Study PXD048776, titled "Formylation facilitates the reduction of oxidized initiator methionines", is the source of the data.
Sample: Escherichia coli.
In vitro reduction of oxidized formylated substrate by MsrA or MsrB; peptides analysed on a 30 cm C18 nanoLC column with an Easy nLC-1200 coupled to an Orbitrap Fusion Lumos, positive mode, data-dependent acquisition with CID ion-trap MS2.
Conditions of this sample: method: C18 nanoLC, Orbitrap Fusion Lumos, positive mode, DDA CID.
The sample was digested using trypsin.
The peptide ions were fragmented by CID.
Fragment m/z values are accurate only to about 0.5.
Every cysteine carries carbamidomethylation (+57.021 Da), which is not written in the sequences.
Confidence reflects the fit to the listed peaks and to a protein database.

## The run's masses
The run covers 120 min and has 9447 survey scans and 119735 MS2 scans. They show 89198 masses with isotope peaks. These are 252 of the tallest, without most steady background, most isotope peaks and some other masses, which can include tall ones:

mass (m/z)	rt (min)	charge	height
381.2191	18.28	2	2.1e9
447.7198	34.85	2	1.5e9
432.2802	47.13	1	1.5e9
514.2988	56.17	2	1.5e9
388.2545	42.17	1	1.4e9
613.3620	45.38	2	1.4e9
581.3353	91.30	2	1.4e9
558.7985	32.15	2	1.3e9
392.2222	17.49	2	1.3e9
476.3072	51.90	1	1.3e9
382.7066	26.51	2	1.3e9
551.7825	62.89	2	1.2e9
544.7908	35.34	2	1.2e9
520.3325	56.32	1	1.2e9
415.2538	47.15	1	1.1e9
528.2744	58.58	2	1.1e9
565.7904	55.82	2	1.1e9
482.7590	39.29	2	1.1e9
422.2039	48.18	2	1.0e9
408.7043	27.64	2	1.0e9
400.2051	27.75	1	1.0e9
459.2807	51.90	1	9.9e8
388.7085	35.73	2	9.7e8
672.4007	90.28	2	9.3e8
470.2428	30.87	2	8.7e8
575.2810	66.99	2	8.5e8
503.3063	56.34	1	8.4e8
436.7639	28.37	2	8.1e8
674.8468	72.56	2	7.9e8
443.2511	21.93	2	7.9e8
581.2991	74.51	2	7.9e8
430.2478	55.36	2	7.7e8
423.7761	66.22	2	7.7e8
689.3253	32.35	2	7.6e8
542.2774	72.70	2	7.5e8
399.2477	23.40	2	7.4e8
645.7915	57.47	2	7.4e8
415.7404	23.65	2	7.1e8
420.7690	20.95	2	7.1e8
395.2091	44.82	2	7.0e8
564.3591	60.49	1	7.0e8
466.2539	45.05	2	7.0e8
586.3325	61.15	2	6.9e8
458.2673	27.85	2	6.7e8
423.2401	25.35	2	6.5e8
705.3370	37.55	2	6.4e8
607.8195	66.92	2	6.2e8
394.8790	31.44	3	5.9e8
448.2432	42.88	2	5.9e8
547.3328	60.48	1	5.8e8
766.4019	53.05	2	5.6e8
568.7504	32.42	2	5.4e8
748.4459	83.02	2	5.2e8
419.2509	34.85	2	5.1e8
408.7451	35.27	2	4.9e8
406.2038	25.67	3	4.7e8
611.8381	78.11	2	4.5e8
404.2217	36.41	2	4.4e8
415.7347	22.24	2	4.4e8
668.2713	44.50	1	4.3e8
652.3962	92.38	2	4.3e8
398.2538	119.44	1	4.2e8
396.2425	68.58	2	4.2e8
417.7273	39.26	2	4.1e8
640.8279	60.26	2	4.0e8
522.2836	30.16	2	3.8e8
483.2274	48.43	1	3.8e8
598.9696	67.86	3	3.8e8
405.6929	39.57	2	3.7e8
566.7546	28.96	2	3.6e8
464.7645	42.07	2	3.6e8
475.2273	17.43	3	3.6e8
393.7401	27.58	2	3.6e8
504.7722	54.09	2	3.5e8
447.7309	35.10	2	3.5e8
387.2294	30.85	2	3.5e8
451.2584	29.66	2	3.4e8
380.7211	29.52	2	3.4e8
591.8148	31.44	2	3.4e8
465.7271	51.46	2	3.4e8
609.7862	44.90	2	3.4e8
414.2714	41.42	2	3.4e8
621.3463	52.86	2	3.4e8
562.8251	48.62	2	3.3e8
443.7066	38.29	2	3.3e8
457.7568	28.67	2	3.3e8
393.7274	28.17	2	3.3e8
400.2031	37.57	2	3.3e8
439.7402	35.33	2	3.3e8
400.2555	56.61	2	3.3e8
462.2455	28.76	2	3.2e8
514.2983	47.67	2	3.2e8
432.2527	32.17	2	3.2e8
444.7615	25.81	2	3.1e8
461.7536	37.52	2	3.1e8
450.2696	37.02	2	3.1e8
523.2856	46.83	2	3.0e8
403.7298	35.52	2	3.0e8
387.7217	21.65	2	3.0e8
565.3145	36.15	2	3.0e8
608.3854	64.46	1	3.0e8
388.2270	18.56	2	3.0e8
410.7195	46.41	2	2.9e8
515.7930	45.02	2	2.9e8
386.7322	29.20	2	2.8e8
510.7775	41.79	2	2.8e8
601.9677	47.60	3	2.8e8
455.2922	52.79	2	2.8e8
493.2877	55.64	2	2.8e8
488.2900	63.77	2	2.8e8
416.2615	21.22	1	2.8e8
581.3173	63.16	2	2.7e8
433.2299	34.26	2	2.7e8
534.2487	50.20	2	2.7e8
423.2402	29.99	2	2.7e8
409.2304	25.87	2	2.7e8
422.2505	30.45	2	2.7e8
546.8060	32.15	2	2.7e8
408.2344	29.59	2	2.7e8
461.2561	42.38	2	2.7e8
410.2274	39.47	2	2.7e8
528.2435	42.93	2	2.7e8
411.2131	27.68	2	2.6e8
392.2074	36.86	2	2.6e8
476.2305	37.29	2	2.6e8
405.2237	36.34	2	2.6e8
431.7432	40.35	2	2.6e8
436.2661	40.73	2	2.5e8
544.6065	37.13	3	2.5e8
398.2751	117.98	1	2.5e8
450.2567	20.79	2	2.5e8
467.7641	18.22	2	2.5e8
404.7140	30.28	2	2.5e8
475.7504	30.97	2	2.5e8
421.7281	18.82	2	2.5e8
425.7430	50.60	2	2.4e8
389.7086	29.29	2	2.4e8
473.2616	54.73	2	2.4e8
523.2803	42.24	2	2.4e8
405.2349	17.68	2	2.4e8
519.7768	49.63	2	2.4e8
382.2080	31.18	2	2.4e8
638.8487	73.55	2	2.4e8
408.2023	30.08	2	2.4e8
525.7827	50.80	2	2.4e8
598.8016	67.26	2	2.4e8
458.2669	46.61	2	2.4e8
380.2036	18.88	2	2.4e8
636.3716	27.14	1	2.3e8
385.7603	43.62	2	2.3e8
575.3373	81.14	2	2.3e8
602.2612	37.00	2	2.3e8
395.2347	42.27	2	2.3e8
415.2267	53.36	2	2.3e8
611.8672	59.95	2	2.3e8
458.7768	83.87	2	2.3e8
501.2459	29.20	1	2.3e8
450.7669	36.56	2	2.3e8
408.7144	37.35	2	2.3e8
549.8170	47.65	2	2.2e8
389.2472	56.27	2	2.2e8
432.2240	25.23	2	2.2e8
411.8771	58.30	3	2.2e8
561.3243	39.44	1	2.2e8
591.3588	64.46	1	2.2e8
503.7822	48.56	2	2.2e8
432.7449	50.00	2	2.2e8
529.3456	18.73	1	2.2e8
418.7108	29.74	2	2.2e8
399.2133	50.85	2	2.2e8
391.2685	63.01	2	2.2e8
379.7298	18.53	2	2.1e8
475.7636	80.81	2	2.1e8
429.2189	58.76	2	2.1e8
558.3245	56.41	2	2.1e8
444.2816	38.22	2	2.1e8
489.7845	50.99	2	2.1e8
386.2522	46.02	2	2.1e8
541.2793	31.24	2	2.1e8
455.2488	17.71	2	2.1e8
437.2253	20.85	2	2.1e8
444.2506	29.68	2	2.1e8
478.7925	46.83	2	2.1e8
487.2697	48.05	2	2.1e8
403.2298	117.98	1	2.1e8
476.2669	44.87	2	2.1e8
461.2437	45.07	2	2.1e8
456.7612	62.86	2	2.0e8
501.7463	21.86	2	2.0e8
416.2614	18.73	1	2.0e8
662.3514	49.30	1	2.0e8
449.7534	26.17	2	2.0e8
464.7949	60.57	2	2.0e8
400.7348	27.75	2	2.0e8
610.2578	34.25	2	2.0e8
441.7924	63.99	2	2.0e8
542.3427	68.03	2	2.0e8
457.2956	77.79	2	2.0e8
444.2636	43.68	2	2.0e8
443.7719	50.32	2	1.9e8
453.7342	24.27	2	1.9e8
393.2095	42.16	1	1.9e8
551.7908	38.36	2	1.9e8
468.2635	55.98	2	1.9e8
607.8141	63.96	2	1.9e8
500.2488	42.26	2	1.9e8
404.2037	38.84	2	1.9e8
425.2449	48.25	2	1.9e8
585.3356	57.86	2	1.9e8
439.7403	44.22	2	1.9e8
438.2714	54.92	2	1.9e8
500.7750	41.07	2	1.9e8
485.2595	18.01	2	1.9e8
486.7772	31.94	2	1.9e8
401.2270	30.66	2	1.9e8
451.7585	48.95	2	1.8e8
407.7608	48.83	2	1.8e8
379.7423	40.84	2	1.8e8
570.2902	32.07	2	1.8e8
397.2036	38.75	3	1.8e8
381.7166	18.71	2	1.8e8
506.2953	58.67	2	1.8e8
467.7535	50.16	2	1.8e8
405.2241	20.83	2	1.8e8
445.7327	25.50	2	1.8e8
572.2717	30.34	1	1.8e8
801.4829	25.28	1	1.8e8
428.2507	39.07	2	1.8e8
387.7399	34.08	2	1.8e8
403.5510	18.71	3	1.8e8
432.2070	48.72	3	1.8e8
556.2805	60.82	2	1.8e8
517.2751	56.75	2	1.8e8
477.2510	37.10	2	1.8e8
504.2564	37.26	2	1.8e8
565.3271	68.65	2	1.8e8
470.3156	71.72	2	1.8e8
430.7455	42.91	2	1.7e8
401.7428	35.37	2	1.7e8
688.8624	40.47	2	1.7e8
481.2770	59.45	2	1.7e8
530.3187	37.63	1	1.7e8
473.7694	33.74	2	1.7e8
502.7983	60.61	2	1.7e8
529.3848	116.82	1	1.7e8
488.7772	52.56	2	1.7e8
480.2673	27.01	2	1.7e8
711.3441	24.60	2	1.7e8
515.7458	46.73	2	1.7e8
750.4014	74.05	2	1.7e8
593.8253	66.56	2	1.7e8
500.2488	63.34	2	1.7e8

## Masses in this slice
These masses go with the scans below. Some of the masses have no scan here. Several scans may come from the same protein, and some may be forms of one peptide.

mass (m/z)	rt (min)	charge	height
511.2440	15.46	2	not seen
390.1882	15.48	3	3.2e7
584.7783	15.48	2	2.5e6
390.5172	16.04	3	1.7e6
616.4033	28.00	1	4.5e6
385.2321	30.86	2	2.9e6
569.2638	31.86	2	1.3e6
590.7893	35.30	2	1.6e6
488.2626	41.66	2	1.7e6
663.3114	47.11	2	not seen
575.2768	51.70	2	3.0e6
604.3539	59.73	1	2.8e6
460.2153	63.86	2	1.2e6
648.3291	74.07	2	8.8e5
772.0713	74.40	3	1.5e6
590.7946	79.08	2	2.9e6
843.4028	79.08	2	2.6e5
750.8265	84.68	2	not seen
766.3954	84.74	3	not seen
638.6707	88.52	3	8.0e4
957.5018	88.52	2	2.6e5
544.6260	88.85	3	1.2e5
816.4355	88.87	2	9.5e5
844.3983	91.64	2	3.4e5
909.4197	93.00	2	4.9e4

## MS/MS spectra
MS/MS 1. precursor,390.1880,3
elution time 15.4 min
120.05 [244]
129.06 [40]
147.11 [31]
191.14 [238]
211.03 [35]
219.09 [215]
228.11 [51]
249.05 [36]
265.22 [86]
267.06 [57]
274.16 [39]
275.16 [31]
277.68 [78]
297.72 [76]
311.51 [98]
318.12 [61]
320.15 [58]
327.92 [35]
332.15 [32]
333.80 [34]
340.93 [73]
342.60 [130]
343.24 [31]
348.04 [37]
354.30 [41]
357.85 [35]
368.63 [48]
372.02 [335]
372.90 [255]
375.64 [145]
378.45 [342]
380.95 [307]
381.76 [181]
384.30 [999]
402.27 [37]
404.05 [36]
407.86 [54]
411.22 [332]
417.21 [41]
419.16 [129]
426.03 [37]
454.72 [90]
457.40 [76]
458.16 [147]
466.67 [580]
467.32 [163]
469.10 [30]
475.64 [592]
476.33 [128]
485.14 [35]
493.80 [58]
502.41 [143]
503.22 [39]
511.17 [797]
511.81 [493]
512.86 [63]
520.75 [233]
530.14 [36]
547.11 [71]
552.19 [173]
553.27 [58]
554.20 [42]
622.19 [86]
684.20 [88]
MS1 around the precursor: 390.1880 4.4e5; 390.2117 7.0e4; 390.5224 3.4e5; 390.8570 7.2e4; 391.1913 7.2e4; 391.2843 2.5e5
Top candidate: FAEHHQTGNK [very strong]
Protein: Glutamine--tRNA ligase (glnS, P00962)
Marked peaks: 120.05 (immonium F); 147.11 (y1); 191.14 (a2); 219.09 (b2); 265.22 (y5-H2O^2+); 274.16 (y5^2+); 311.51 (b5^2+ or y8-H2O^3+); 318.12 (y3); 320.15 (a3); 342.60 (y6^2+); 348.04 (b3); 375.64 (b6^2+); 384.30 (precursor-H2O^3+); 411.22 (y7^2+); 419.16 (y4); 454.72 (b8^2+); 475.64 (y8^2+); 485.14 (b4); 511.17 (y9^2+); 622.19 (b5); 684.20 (y6)

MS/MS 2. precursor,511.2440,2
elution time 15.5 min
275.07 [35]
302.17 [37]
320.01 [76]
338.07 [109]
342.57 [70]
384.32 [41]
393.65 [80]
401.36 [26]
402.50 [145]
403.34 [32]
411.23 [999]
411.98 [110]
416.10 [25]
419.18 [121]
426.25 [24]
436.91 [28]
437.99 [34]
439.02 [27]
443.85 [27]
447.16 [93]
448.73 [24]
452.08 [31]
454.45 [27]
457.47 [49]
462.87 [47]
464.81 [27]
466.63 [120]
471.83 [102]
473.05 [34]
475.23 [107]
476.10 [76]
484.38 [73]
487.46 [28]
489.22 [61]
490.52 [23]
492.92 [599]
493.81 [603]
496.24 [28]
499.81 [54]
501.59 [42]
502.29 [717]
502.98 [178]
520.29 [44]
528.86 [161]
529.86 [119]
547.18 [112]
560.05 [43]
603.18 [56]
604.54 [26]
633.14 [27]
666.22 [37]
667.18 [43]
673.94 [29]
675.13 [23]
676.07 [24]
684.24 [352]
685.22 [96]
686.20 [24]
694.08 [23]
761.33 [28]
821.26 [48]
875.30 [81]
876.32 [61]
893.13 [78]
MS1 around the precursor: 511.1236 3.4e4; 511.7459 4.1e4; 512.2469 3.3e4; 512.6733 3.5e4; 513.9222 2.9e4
Against scan 1, the neutral mass is about 147.07 Da lighter. Recurring here: scan 1's y4, y6 and y7^2+. Shifted by that mass: scan 1's b4 to 338.07 (b3 here), b5 to 475.23 (b4 here).
Top candidate: AEHHQTGNK [very strong]
Protein: Glutamine--tRNA ligase (glnS, P00962)
Marked peaks: 320.01 (b3-H2O); 338.07 (b3); 411.23 (y7^2+); 419.18 (y4); 447.16 (a4); 466.63 (y8-H2O^2+); 475.23 (b4); 502.29 (precursor-H2O^2+); 502.98 (precursor-NH3^2+); 547.18 (y5); 603.18 (b5); 666.22 (y6-H2O); 684.24 (y6); 685.22 (y6 M+1); 761.33 (b7); 821.26 (y7); 875.30 (b8)

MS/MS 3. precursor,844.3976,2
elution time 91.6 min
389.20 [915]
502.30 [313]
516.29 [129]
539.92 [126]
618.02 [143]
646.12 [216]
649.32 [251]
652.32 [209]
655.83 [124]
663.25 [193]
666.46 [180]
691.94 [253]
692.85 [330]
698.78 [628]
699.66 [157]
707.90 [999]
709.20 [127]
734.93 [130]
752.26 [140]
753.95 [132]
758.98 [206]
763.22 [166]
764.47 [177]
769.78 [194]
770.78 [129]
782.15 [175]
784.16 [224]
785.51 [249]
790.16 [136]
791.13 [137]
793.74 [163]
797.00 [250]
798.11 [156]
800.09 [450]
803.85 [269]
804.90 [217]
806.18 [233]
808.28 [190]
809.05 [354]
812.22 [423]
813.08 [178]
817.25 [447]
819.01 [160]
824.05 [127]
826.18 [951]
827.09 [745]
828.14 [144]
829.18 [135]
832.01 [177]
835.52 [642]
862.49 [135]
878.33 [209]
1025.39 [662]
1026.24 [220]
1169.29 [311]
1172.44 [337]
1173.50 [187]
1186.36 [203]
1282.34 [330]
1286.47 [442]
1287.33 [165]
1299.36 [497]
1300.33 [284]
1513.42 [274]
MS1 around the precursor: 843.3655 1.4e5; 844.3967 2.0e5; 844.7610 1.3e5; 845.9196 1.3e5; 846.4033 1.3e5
Top candidate: SWQNFM(+15.99)DNFITIR [very strong]
Protein: Protein HemX (hemX, P09127)
Marked peaks: 389.20 (y3); 502.30 (y4); 646.12 (b5-NH3); 649.32 (y5); 663.25 (b5); 707.90 (y11^2+); 763.22 (y6); 835.52 (precursor-H2O^2+); 878.33 (y7); 1025.39 (y8); 1026.24 (y8 M+1); 1169.29 (b9-NH3); 1172.44 (y9); 1173.50 (y9 M+1); 1186.36 (b9); 1286.47 (y10); 1287.33 (y10 M+1); 1299.36 (b10); 1300.33 (b10 M+1); 1513.42 (b12)

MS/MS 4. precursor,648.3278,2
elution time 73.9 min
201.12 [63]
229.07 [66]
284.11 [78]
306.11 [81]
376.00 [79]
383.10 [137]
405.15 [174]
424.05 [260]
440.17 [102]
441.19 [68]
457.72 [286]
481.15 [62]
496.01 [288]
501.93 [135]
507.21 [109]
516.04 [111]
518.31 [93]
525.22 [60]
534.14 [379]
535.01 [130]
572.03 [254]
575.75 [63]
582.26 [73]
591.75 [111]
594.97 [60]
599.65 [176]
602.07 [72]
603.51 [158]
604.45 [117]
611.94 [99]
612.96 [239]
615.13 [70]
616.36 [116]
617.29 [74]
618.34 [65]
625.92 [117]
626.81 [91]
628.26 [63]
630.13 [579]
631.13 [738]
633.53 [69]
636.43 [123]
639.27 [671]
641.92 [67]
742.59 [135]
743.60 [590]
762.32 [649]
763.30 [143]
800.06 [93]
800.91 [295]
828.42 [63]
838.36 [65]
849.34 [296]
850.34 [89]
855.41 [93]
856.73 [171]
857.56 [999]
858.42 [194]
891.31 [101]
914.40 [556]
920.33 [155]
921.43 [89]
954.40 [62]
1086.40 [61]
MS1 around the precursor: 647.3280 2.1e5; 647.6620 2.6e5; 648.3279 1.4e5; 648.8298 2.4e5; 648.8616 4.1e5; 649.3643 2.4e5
Top candidate: IDM(+15.99)ASPFIVMR [very strong]
Protein: Glutamine--tRNA ligase (glnS, P00962)
Marked peaks: 201.12 (a2); 229.07 (b2); 306.11 (y2); 376.00 (b3); 405.15 (y3); 516.04 (b5-H2O); 518.31 (y4); 525.22 (y9-H2O^2+); 534.14 (b5); 535.01 (b5 M+1); 591.75 (y10^2+); 631.13 (b6); 639.27 (precursor-H2O^2+); 762.32 (y6); 763.30 (y6 M+1); 849.34 (y7); 850.34 (y7 M+1); 891.31 (b8); 920.33 (y8); 921.43 (y8 M+1)

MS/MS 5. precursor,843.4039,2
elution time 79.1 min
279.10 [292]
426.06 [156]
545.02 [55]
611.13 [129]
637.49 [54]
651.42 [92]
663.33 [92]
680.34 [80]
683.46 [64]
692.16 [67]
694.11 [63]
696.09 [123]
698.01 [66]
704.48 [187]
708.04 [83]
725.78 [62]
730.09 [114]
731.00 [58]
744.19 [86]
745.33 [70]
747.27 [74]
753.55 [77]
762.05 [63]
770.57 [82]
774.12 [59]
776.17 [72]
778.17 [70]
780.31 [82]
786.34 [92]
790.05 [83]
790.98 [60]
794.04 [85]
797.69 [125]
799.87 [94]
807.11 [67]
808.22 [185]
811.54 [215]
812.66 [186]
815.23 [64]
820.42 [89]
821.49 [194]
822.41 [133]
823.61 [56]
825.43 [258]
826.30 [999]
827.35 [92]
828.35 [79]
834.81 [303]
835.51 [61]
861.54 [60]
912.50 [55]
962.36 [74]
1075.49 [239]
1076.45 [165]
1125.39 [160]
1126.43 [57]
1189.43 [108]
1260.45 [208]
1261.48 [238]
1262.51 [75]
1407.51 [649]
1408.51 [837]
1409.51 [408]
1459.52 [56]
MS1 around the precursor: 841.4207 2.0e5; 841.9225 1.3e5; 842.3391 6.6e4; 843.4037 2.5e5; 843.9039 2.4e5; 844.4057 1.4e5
Top candidate: AGITFATHLYNAM(+15.99)PY [very strong]
Protein: N-acetylglucosamine-6-phosphate deacetylase (nagA, P0AF19)
Marked peaks: 279.10 (y2); 426.06 (y3); 611.13 (y5); 663.33 (y11-H2O^2+); 704.48 (b13^2+); 774.12 (y6); 808.22 (y14^2+); 912.50 (b9); 1075.49 (b10); 1076.45 (b10 M+1); 1125.39 (y9); 1126.43 (y9 M+1); 1189.43 (b11); 1260.45 (b12); 1407.51 (b13)

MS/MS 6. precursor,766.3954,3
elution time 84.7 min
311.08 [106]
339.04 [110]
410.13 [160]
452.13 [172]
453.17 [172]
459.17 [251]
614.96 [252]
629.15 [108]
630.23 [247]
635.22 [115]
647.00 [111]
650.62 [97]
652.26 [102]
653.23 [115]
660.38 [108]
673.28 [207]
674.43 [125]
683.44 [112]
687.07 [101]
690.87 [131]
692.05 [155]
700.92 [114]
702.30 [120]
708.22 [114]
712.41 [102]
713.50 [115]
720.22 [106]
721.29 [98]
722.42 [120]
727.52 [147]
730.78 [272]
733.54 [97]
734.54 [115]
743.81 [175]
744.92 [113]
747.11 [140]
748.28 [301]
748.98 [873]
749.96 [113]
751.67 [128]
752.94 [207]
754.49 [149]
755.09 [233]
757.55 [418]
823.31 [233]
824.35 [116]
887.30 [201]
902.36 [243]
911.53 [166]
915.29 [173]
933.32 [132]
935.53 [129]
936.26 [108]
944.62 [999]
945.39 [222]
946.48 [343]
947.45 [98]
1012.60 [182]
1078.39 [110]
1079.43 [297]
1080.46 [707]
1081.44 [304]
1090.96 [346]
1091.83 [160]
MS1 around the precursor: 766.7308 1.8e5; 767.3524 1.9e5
Top candidate: (-17.03)-QQAVNQTATSDALANQLTALQK [very strong]
Protein: Protein HemX (hemX, P09127)
Marked peaks: 311.08 (b3); 410.13 (b4); 459.17 (y4); 652.26 (b6); 673.28 (y6); 687.07 (y13^2+); 692.05 (b14^2+); 748.98 (b15^2+); 823.31 (y16^2+); 887.30 (y17^2+); 915.29 (y8); 944.62 (y18^2+); 946.48 (b19-H2O^2+)

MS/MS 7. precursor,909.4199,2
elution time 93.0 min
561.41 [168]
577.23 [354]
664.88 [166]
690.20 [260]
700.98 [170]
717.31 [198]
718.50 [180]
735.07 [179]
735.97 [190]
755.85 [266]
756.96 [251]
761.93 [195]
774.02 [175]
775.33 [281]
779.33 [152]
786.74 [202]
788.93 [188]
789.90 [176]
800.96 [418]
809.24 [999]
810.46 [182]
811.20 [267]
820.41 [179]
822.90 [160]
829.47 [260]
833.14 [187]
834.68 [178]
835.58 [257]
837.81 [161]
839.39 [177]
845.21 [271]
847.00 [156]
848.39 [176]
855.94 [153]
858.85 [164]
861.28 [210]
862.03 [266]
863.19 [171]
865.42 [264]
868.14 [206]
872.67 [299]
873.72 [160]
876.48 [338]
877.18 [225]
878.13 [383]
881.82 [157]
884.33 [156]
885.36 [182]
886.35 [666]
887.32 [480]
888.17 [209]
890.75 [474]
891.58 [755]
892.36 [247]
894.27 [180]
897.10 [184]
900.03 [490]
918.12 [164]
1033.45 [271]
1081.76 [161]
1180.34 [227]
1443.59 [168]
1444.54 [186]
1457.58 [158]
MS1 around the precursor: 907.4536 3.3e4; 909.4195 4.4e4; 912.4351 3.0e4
Top candidate: TVCYNFM(+15.99)PVLDWTR [very strong]
Protein: Mannonate dehydratase (uxuA, P24215)
Marked peaks: 577.23 (y4); 690.20 (y5); 809.24 (y12^2+); 858.85 (y13^2+); 886.35 (y7); 887.32 (y7 M+1); 900.03 (precursor-H2O^2+); 1033.45 (y8); 1180.34 (y9); 1457.58 (y11)

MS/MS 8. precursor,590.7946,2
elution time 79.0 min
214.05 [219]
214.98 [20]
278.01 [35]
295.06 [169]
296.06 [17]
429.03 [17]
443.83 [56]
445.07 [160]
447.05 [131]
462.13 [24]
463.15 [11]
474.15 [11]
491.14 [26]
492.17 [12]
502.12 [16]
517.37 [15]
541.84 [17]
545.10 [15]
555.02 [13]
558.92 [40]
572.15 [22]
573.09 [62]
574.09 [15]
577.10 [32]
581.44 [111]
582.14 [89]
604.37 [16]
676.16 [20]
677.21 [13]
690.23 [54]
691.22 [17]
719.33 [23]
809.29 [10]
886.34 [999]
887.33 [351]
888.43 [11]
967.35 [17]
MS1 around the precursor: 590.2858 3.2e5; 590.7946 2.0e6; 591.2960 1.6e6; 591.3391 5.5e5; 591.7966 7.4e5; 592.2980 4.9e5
Compared with scan 7, the neutral mass is about 637.25 Da lighter. Recurring here: scan 7's y4, y5 and y7.
Top candidate: FM(+15.99)PVLDWTR [very strong]
Protein: Mannonate dehydratase (uxuA, P24215)
Marked peaks: 278.01 (b2-NH3); 295.06 (b2); 443.83 (y7^2+); 445.07 (y3-NH3); 462.13 (y3); 491.14 (b4); 577.10 (y4); 581.44 (precursor-H2O^2+); 690.23 (y5); 719.33 (b6); 886.34 (y7); 887.33 (y7 M+1)

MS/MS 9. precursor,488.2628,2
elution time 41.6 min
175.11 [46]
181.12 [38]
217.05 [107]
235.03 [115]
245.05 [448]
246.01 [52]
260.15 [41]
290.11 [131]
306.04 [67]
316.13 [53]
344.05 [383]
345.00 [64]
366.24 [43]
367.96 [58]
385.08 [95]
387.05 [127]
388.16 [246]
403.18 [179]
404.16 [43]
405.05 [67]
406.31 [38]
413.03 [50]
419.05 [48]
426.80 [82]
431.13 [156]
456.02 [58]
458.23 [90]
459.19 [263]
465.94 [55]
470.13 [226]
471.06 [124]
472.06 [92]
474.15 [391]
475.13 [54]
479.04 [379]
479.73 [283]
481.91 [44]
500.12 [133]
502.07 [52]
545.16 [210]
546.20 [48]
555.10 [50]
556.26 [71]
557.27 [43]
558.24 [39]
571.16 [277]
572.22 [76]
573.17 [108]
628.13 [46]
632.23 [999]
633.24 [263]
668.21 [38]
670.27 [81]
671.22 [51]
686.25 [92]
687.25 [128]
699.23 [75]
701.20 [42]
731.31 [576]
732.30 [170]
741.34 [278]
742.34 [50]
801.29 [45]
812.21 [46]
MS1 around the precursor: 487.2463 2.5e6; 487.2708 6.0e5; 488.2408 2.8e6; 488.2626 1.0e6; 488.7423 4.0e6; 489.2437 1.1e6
Top candidate: AM(+31.99)AVIDPVK [strong]
Protein: Glutamine--tRNA ligase (glnS, P00962)
Marked peaks: 217.05 (b2-H2O); 235.03 (b2); 306.04 (b3); 387.05 (b4-H2O); 405.05 (b4); 458.23 (y4); 479.04 (precursor-H2O^2+); 500.12 (b5-H2O); 571.16 (y5); 572.22 (y5 M+1); 670.27 (y6); 741.34 (y7); 742.34 (y7 M+1)

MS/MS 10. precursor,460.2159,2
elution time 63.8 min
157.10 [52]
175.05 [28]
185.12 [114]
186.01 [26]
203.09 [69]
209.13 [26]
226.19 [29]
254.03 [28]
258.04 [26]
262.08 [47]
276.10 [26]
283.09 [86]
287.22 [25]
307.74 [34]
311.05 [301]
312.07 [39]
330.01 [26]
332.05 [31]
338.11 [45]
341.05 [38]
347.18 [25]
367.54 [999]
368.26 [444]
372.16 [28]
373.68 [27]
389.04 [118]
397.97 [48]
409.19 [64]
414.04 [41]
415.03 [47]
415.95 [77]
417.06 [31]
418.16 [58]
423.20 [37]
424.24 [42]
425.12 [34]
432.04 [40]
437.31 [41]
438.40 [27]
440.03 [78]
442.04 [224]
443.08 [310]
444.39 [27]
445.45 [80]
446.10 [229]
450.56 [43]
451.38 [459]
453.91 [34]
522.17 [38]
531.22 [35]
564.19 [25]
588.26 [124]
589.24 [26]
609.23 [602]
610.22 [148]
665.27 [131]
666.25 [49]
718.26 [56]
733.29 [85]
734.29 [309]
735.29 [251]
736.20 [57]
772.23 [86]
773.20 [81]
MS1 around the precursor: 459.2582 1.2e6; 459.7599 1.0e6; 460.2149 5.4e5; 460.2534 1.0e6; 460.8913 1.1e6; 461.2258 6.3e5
Top candidate: FM(+31.99)SLFDK [strong]
Protein: Uncharacterized protein YdcH (ydcH, P0ACW6)
Marked peaks: 262.08 (y2); 283.09 (a2); 311.05 (b2); 397.97 (b3); 409.19 (y3); 451.38 (precursor-H2O^2+); 522.17 (y4); 609.23 (y5); 610.22 (y5 M+1); 772.23 (y6)

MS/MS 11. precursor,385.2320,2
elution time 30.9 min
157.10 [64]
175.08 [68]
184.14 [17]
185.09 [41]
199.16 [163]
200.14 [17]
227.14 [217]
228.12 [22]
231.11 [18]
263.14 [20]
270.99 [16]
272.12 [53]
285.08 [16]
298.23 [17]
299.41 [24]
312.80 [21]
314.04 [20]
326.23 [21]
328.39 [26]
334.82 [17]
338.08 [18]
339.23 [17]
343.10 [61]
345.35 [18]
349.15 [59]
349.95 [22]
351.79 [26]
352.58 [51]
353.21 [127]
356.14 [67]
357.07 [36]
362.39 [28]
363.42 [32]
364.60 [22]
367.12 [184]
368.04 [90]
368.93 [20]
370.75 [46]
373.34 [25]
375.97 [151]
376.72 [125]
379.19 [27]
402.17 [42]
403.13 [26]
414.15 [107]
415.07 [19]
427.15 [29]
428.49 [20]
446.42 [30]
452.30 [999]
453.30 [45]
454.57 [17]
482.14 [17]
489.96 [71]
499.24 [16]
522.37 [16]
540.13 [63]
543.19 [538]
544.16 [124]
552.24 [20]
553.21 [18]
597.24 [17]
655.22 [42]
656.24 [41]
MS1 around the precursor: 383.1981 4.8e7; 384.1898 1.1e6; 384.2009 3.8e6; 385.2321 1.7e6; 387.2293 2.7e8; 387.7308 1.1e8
Top candidate: LLEAAPR [very strong]
Protein: Heme chaperone HemW (hemW, P52062)
Marked peaks: 157.10 (y1-H2O); 175.08 (y1); 199.16 (a2); 227.14 (b2); 272.12 (y2); 343.10 (y3); 356.14 (b3); 375.97 (precursor-H2O^2+); 414.15 (y4); 415.07 (y4 M+1); 427.15 (b4); 543.19 (y5); 544.16 (y5 M+1)

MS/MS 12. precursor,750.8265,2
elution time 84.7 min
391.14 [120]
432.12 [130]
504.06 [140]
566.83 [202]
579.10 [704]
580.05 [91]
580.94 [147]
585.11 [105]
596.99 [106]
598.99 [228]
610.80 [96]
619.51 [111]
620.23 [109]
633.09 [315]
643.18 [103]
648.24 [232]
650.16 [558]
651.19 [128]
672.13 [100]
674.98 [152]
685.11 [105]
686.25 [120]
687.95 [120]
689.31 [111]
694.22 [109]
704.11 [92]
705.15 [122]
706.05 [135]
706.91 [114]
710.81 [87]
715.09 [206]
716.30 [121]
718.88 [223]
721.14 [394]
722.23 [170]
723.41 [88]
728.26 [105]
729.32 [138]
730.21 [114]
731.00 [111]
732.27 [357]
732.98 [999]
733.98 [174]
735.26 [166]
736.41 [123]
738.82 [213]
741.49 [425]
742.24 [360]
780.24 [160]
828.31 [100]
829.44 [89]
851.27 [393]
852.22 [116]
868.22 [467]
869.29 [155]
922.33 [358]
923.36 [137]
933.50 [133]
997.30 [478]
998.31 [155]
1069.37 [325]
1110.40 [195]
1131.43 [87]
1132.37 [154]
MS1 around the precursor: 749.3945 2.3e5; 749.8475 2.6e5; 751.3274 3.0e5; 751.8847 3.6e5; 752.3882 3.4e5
Top candidate: FDQIEFAAFEM(+15.99)H [strong]
Protein: Mannonate dehydratase (uxuA, P24215)
Marked peaks: 391.14 (b3); 432.12 (y3); 504.06 (b4); 579.10 (y4); 580.05 (y4 M+1); 633.09 (b5); 650.16 (y5); 651.19 (y5 M+1); 721.14 (y6); 722.23 (y6 M+1); 741.49 (precursor-H2O^2+); 780.24 (b6); 851.27 (b7); 852.22 (b7 M+1); 868.22 (y7); 869.29 (y7 M+1); 922.33 (b8); 923.36 (b8 M+1); 997.30 (y8); 998.31 (y8 M+1); 1069.37 (b9); 1110.40 (y9)

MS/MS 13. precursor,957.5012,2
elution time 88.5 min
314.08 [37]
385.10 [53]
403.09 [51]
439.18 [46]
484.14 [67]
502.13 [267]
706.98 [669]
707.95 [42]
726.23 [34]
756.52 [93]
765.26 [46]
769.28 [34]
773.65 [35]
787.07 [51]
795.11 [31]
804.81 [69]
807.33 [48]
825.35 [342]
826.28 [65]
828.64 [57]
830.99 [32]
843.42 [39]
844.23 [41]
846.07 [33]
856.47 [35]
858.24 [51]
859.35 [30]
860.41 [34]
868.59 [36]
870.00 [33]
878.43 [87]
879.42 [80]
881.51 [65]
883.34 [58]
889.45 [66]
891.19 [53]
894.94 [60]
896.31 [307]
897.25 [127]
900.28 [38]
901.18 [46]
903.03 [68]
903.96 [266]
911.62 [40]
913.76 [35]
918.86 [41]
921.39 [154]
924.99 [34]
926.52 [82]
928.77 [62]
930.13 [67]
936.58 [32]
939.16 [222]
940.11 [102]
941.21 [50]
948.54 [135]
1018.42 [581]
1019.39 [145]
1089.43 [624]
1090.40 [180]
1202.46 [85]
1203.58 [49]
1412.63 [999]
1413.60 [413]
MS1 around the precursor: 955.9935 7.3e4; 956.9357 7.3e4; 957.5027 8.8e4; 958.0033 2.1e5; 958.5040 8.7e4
Top candidate: DDTAVPLLAPNQDIYLR [very strong]
Protein: Protein HemX (hemX, P09127)
Marked peaks: 314.08 (b3-H2O); 385.10 (b4-H2O); 403.09 (b4); 484.14 (b5-H2O); 502.13 (b5); 706.98 (y12^2+); 756.52 (y13^2+); 825.35 (b8); 826.28 (b8 M+1); 878.43 (b9-H2O); 896.31 (b9); 897.25 (b9 M+1); 921.39 (y7); 948.54 (precursor-H2O^2+); 1018.42 (y8); 1019.39 (y8 M+1); 1089.43 (y9); 1202.46 (y10); 1203.58 (y10 M+1); 1412.63 (y12); 1413.60 (y12 M+1)

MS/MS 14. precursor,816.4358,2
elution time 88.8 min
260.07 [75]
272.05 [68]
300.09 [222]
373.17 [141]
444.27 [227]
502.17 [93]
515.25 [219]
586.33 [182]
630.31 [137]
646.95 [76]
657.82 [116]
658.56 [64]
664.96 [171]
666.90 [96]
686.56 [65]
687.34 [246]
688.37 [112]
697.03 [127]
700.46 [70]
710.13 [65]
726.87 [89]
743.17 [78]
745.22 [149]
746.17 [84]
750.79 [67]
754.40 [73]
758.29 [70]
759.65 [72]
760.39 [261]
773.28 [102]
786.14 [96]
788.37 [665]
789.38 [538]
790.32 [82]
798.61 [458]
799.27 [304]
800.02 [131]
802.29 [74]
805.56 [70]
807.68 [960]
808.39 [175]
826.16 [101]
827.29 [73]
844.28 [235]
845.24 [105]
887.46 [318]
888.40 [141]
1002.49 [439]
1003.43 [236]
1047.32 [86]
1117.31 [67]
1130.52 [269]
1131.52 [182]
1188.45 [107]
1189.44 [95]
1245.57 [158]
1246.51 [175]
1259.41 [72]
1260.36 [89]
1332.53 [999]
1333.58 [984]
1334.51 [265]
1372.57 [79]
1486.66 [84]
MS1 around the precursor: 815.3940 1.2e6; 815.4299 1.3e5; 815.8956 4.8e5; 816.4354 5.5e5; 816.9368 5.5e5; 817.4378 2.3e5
Top candidate: LWSDQDVTTAAALLK [very strong]
Protein: Protein HemX (hemX, P09127)
Marked peaks: 260.07 (y2); 272.05 (a2); 300.09 (b2); 373.17 (y3); 444.27 (y4); 502.17 (b4); 515.25 (y5); 586.33 (y6); 630.31 (b5); 657.82 (y13-H2O^2+); 666.90 (y13^2+); 687.34 (y7); 688.37 (y7 M+1); 745.22 (b6); 746.17 (b6 M+1); 750.79 (y14-H2O^2+); 759.65 (y14^2+); 788.37 (y8); 807.68 (precursor-H2O^2+); 844.28 (b7); 845.24 (b7 M+1); 887.46 (y9); 888.40 (y9 M+1); 1002.49 (y10); 1003.43 (y10 M+1); 1117.31 (b10); 1130.52 (y11); 1131.52 (y11 M+1); 1188.45 (b11); 1189.44 (b11 M+1); 1245.57 (y12); 1259.41 (b12); 1332.53 (y13); 1333.58 (y13 M+1); 1372.57 (b13)

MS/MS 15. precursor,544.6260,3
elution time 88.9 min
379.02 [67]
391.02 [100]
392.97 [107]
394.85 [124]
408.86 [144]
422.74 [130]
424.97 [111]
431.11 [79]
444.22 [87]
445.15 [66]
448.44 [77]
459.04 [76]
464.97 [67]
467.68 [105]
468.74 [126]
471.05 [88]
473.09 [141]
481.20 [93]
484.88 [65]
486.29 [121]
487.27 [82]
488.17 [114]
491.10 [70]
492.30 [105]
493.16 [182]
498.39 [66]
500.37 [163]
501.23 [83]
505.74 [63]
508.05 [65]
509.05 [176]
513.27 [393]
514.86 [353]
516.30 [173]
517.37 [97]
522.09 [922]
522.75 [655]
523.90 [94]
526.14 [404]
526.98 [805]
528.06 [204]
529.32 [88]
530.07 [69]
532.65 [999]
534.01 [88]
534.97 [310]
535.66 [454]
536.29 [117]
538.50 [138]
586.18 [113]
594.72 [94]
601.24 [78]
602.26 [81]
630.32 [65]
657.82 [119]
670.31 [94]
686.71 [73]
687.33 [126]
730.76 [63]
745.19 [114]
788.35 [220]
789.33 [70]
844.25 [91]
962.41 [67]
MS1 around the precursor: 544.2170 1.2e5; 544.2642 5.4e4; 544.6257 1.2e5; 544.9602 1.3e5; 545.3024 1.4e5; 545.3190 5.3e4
The same neutral mass as scan 14, in a different charge state and at about the same time. Shared peaks include scan 14's b6, b7, y6, y7 and y8.
Top candidate: LWSDQDVTTAAALLK [strong]
Protein: Protein HemX (hemX, P09127)
Marked peaks: 394.85 (y8^2+); 422.74 (b7^2+); 444.22 (y4 or y9^2+); 473.09 (b8^2+); 514.86 (b9-H2O^2+); 586.18 (y6); 594.72 (b11^2+); 686.71 (b13^2+); 687.33 (y7); 745.19 (b6); 788.35 (y8); 789.33 (y8 M+1); 844.25 (b7)

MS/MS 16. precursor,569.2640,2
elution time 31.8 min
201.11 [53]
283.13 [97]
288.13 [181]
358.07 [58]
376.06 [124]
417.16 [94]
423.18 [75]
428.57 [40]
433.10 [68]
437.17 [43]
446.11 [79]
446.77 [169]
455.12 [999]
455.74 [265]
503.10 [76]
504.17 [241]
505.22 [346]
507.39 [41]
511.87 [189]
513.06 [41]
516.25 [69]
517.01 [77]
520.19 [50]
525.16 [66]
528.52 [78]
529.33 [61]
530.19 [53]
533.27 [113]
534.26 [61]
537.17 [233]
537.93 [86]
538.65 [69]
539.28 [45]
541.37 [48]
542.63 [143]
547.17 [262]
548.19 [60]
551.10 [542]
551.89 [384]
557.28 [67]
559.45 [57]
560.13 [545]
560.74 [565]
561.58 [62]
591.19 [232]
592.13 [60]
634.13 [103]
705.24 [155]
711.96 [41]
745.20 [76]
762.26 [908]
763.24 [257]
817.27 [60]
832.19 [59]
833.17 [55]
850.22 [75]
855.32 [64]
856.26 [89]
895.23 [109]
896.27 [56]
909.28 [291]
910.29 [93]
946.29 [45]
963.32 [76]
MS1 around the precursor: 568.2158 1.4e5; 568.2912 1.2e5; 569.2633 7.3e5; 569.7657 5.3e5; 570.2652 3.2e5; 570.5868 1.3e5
Top candidate: DLM(+15.99)GNSSELR [very strong]
Protein: Protein YhgF (yhgF, P46837)
Marked peaks: 201.11 (a2); 288.13 (y2); 358.07 (b3-H2O); 376.06 (b3); 417.16 (y3); 433.10 (b4); 455.12 (y8^2+); 504.17 (y4); 511.87 (y9^2+); 547.17 (b5); 548.19 (b5 M+1); 560.13 (precursor-H2O^2+); 591.19 (y5); 592.13 (y5 M+1); 634.13 (b6); 705.24 (y6); 745.20 (y7-NH3); 762.26 (y7); 763.24 (y7 M+1); 832.19 (b8-H2O); 850.22 (b8); 909.28 (y8); 910.29 (y8 M+1); 946.29 (b9-NH3); 963.32 (b9)

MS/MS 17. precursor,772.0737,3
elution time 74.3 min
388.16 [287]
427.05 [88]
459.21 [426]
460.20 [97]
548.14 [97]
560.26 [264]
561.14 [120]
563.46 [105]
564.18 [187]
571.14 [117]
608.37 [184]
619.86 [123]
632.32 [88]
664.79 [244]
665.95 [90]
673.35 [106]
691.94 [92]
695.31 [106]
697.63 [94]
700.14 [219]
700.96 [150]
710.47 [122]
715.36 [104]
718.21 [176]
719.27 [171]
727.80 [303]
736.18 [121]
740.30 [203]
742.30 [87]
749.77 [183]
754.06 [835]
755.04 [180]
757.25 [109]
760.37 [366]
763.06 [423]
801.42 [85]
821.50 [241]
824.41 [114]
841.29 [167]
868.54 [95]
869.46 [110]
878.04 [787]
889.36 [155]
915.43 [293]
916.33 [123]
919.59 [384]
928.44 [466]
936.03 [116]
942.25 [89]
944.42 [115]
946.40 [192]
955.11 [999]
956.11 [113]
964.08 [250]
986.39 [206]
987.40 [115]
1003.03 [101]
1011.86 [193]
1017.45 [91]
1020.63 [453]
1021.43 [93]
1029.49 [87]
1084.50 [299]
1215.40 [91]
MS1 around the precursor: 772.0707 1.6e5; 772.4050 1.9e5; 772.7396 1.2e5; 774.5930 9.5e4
Against scan 6, the neutral mass is about 17.03 Da heavier. Shared peaks include scan 6's y4, y6, y8 and y18^2+. Shifted by that mass, divided by the ion's charge: that scan's b15^2+ to 757.25.
Top candidate: QQAVNQTATSDALANQLTALQK [very strong]
Protein: Protein HemX (hemX, P09127)
Marked peaks: 388.16 (y3); 459.21 (y4); 460.20 (y4 M+1); 560.26 (y5); 561.14 (y5 M+1); 608.37 (b12^2+); 664.79 (b13^2+); 673.35 (y6); 742.30 (a7); 757.25 (b15^2+); 801.42 (y7); 821.50 (b16^2+); 841.29 (b8); 878.04 (b17^2+); 915.43 (y8); 916.33 (y8 M+1); 919.59 (b18-H2O^2+); 928.44 (b18^2+); 944.42 (y18^2+); 955.11 (b19-H2O^2+); 964.08 (b19^2+); 986.39 (y9); 987.40 (y9 M+1); 1020.63 (b20^2+); 1029.49 (b10 or y20^2+); 1084.50 (b21^2+ or y21-H2O^2+); 1215.40 (b12)

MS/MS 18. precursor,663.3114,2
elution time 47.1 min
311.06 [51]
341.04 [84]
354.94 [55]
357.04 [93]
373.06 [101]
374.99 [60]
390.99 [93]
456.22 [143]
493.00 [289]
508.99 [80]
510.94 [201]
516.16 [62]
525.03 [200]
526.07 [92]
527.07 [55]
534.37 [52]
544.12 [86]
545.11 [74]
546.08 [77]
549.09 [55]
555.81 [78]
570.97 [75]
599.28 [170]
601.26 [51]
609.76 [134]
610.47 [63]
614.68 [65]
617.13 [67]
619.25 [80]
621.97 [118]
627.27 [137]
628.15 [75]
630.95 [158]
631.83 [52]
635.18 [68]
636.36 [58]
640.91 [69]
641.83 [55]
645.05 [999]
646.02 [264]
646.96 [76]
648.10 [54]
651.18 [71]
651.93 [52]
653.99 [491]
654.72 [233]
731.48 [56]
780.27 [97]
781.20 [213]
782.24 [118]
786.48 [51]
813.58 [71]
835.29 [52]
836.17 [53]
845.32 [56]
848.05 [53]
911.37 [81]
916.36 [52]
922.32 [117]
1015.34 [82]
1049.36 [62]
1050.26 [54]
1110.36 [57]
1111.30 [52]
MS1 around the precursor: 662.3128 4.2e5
Top candidate: FM(+31.99)VANNAELER [moderate]
Protein: Lipoprotein NlpE (nlpE, P40710), if the peptide is right
Marked peaks: 311.06 (b2); 599.28 (y5-H2O); 653.99 (precursor-H2O^2+); 731.48 (y6); 780.27 (b7); 845.32 (y7); 916.36 (y8); 1015.34 (y9)

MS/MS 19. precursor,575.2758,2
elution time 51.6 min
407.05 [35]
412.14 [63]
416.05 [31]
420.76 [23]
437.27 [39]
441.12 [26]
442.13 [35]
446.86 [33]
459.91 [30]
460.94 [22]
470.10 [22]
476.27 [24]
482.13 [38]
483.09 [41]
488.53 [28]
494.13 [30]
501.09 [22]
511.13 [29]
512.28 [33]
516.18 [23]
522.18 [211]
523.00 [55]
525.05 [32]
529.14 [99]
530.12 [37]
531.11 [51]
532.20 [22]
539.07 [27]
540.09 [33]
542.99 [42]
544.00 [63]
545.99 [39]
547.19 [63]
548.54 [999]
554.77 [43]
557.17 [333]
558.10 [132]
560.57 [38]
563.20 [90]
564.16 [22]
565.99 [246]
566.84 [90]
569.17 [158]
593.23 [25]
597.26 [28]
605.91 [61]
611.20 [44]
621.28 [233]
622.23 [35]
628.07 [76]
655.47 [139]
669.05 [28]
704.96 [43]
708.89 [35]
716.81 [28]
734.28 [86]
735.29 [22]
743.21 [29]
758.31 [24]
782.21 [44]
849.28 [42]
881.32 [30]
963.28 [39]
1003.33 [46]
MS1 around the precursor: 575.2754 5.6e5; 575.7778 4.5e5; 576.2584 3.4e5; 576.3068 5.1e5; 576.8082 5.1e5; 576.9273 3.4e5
Top candidate: ADNDLVDM(+15.99)IK [very strong]
Protein: Mannonate dehydratase (uxuA, P24215)
Marked peaks: 407.05 (y3); 416.05 (b4); 511.13 (b5-H2O); 522.18 (y4); 523.00 (y4 M+1); 529.14 (b5); 530.12 (b5 M+1); 565.99 (precursor-H2O^2+); 611.20 (b6-NH3); 621.28 (y5); 622.23 (y5 M+1); 734.28 (y6); 735.29 (y6 M+1); 743.21 (b7); 849.28 (y7); 1003.33 (b9)

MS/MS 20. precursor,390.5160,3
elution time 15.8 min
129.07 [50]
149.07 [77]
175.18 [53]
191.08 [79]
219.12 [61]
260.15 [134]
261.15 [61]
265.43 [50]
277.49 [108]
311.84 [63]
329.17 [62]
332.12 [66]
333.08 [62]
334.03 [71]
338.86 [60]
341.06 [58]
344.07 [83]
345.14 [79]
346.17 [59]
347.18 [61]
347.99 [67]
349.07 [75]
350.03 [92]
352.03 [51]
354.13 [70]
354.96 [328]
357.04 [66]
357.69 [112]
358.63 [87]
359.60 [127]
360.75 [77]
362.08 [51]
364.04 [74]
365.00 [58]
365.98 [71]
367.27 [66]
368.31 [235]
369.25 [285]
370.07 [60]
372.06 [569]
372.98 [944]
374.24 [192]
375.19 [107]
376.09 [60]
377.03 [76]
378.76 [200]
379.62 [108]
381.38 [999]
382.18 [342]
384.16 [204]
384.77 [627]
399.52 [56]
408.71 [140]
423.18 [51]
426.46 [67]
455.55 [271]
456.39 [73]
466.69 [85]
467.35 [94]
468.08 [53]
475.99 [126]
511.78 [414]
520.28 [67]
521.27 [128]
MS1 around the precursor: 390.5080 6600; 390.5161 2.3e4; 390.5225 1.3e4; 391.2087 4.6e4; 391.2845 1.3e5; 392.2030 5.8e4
Top candidate: FAEHHQ(+0.98)TGNK [moderate]; or FAEHHQTGN(+0.98)K [very weak]
The fragments leave the site open.
Protein: Glutamine--tRNA ligase (glnS, P00962)
Marked peaks (top candidate): 219.12 (b2); 384.77 (precursor-H2O^3+); 455.55 (b8^2+); 467.35 (y8-H2O^2+ or b4-H2O); 511.78 (y9^2+)

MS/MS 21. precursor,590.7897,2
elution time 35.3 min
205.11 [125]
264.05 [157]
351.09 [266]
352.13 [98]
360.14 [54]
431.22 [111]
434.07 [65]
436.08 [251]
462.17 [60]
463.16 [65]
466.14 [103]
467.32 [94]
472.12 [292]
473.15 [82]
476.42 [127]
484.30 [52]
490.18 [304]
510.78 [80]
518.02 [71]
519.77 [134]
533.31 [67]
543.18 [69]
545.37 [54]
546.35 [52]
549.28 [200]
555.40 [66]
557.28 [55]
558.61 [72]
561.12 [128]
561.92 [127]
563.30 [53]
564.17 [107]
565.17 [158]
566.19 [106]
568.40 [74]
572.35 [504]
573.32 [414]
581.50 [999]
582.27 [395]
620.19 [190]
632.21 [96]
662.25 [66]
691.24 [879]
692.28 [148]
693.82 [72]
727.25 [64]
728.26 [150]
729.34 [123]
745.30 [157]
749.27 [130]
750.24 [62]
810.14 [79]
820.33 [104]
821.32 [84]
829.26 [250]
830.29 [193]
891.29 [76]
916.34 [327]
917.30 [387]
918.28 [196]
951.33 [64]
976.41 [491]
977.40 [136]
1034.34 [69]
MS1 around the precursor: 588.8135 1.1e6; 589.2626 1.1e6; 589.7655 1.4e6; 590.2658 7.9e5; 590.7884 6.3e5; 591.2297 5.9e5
Top candidate: AAM(+15.99)TVAALCEK [very strong]
Protein: Protein YhgF (yhgF, P46837)
Marked peaks: 436.08 (y3); 462.17 (a5); 472.12 (b5-H2O); 473.15 (b5-H2O M+1); 490.18 (b5); 510.78 (y9-H2O^2+); 519.77 (y9^2+); 543.18 (b6-H2O); 549.28 (y4); 555.40 (y10^2+); 561.12 (b6); 581.50 (precursor-H2O^2+); 620.19 (y5); 632.21 (b7); 691.24 (y6); 692.28 (y6 M+1); 727.25 (b8-H2O); 745.30 (b8); 891.29 (y8); 1034.34 (b10)

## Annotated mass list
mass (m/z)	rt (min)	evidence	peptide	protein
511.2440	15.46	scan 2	AEHHQTGNK	glnS
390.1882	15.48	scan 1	FAEHHQTGNK	glnS
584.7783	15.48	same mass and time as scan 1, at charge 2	FAEHHQTGNK	glnS
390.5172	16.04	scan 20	FAEHHQ(+0.98)TGNK (site uncertain)	glnS
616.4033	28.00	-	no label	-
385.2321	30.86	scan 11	LLEAAPR	hemW
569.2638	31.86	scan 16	DLM(+15.99)GNSSELR	yhgF
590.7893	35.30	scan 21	AAM(+15.99)TVAALCEK	yhgF
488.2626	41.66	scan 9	AM(+31.99)AVIDPVK	glnS
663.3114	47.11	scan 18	FM(+31.99)VANNAELER (uncertain)	nlpE, if the peptide is right
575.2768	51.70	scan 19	ADNDLVDM(+15.99)IK	uxuA
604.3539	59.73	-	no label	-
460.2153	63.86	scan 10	FM(+31.99)SLFDK	ydcH
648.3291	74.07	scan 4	IDM(+15.99)ASPFIVMR	glnS
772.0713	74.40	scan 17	QQAVNQTATSDALANQLTALQK	hemX
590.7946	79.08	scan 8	FM(+15.99)PVLDWTR	uxuA
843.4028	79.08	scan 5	AGITFATHLYNAM(+15.99)PY	nagA
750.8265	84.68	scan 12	FDQIEFAAFEM(+15.99)H	uxuA
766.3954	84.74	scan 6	(-17.03)-QQAVNQTATSDALANQLTALQK	hemX
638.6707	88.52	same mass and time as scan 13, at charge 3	DDTAVPLLAPNQDIYLR	hemX
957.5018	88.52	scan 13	DDTAVPLLAPNQDIYLR	hemX
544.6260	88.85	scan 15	LWSDQDVTTAAALLK	hemX
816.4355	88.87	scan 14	LWSDQDVTTAAALLK	hemX
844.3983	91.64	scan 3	SWQNFM(+15.99)DNFITIR	hemX
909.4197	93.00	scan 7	TVCYNFM(+15.99)PVLDWTR	uxuA

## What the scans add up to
- Scans 1, 2, 4, 9 and 20: 4 peptides of Glutamine--tRNA ligase (glnS, P00962). These scans cover residues 177-187, 196-205 and 343-351 of its 554 residues.
- Scans 3, 6, 13, 14, 15 and 17: 4 peptides of Protein HemX (hemX, P09127). These scans cover residues 60-81, 149-163, 249-261 and 264-280 of its 393 residues.
- Scans 7, 8, 12 and 19: 4 peptides of Mannonate dehydratase (uxuA, P24215). These scans cover residues 99-112, 128-139 and 279-288 of its 394 residues.
- Scans 16 and 21: 2 peptides of Protein YhgF (yhgF, P46837). These scans cover residues 367-377 and 589-598 of its 773 residues.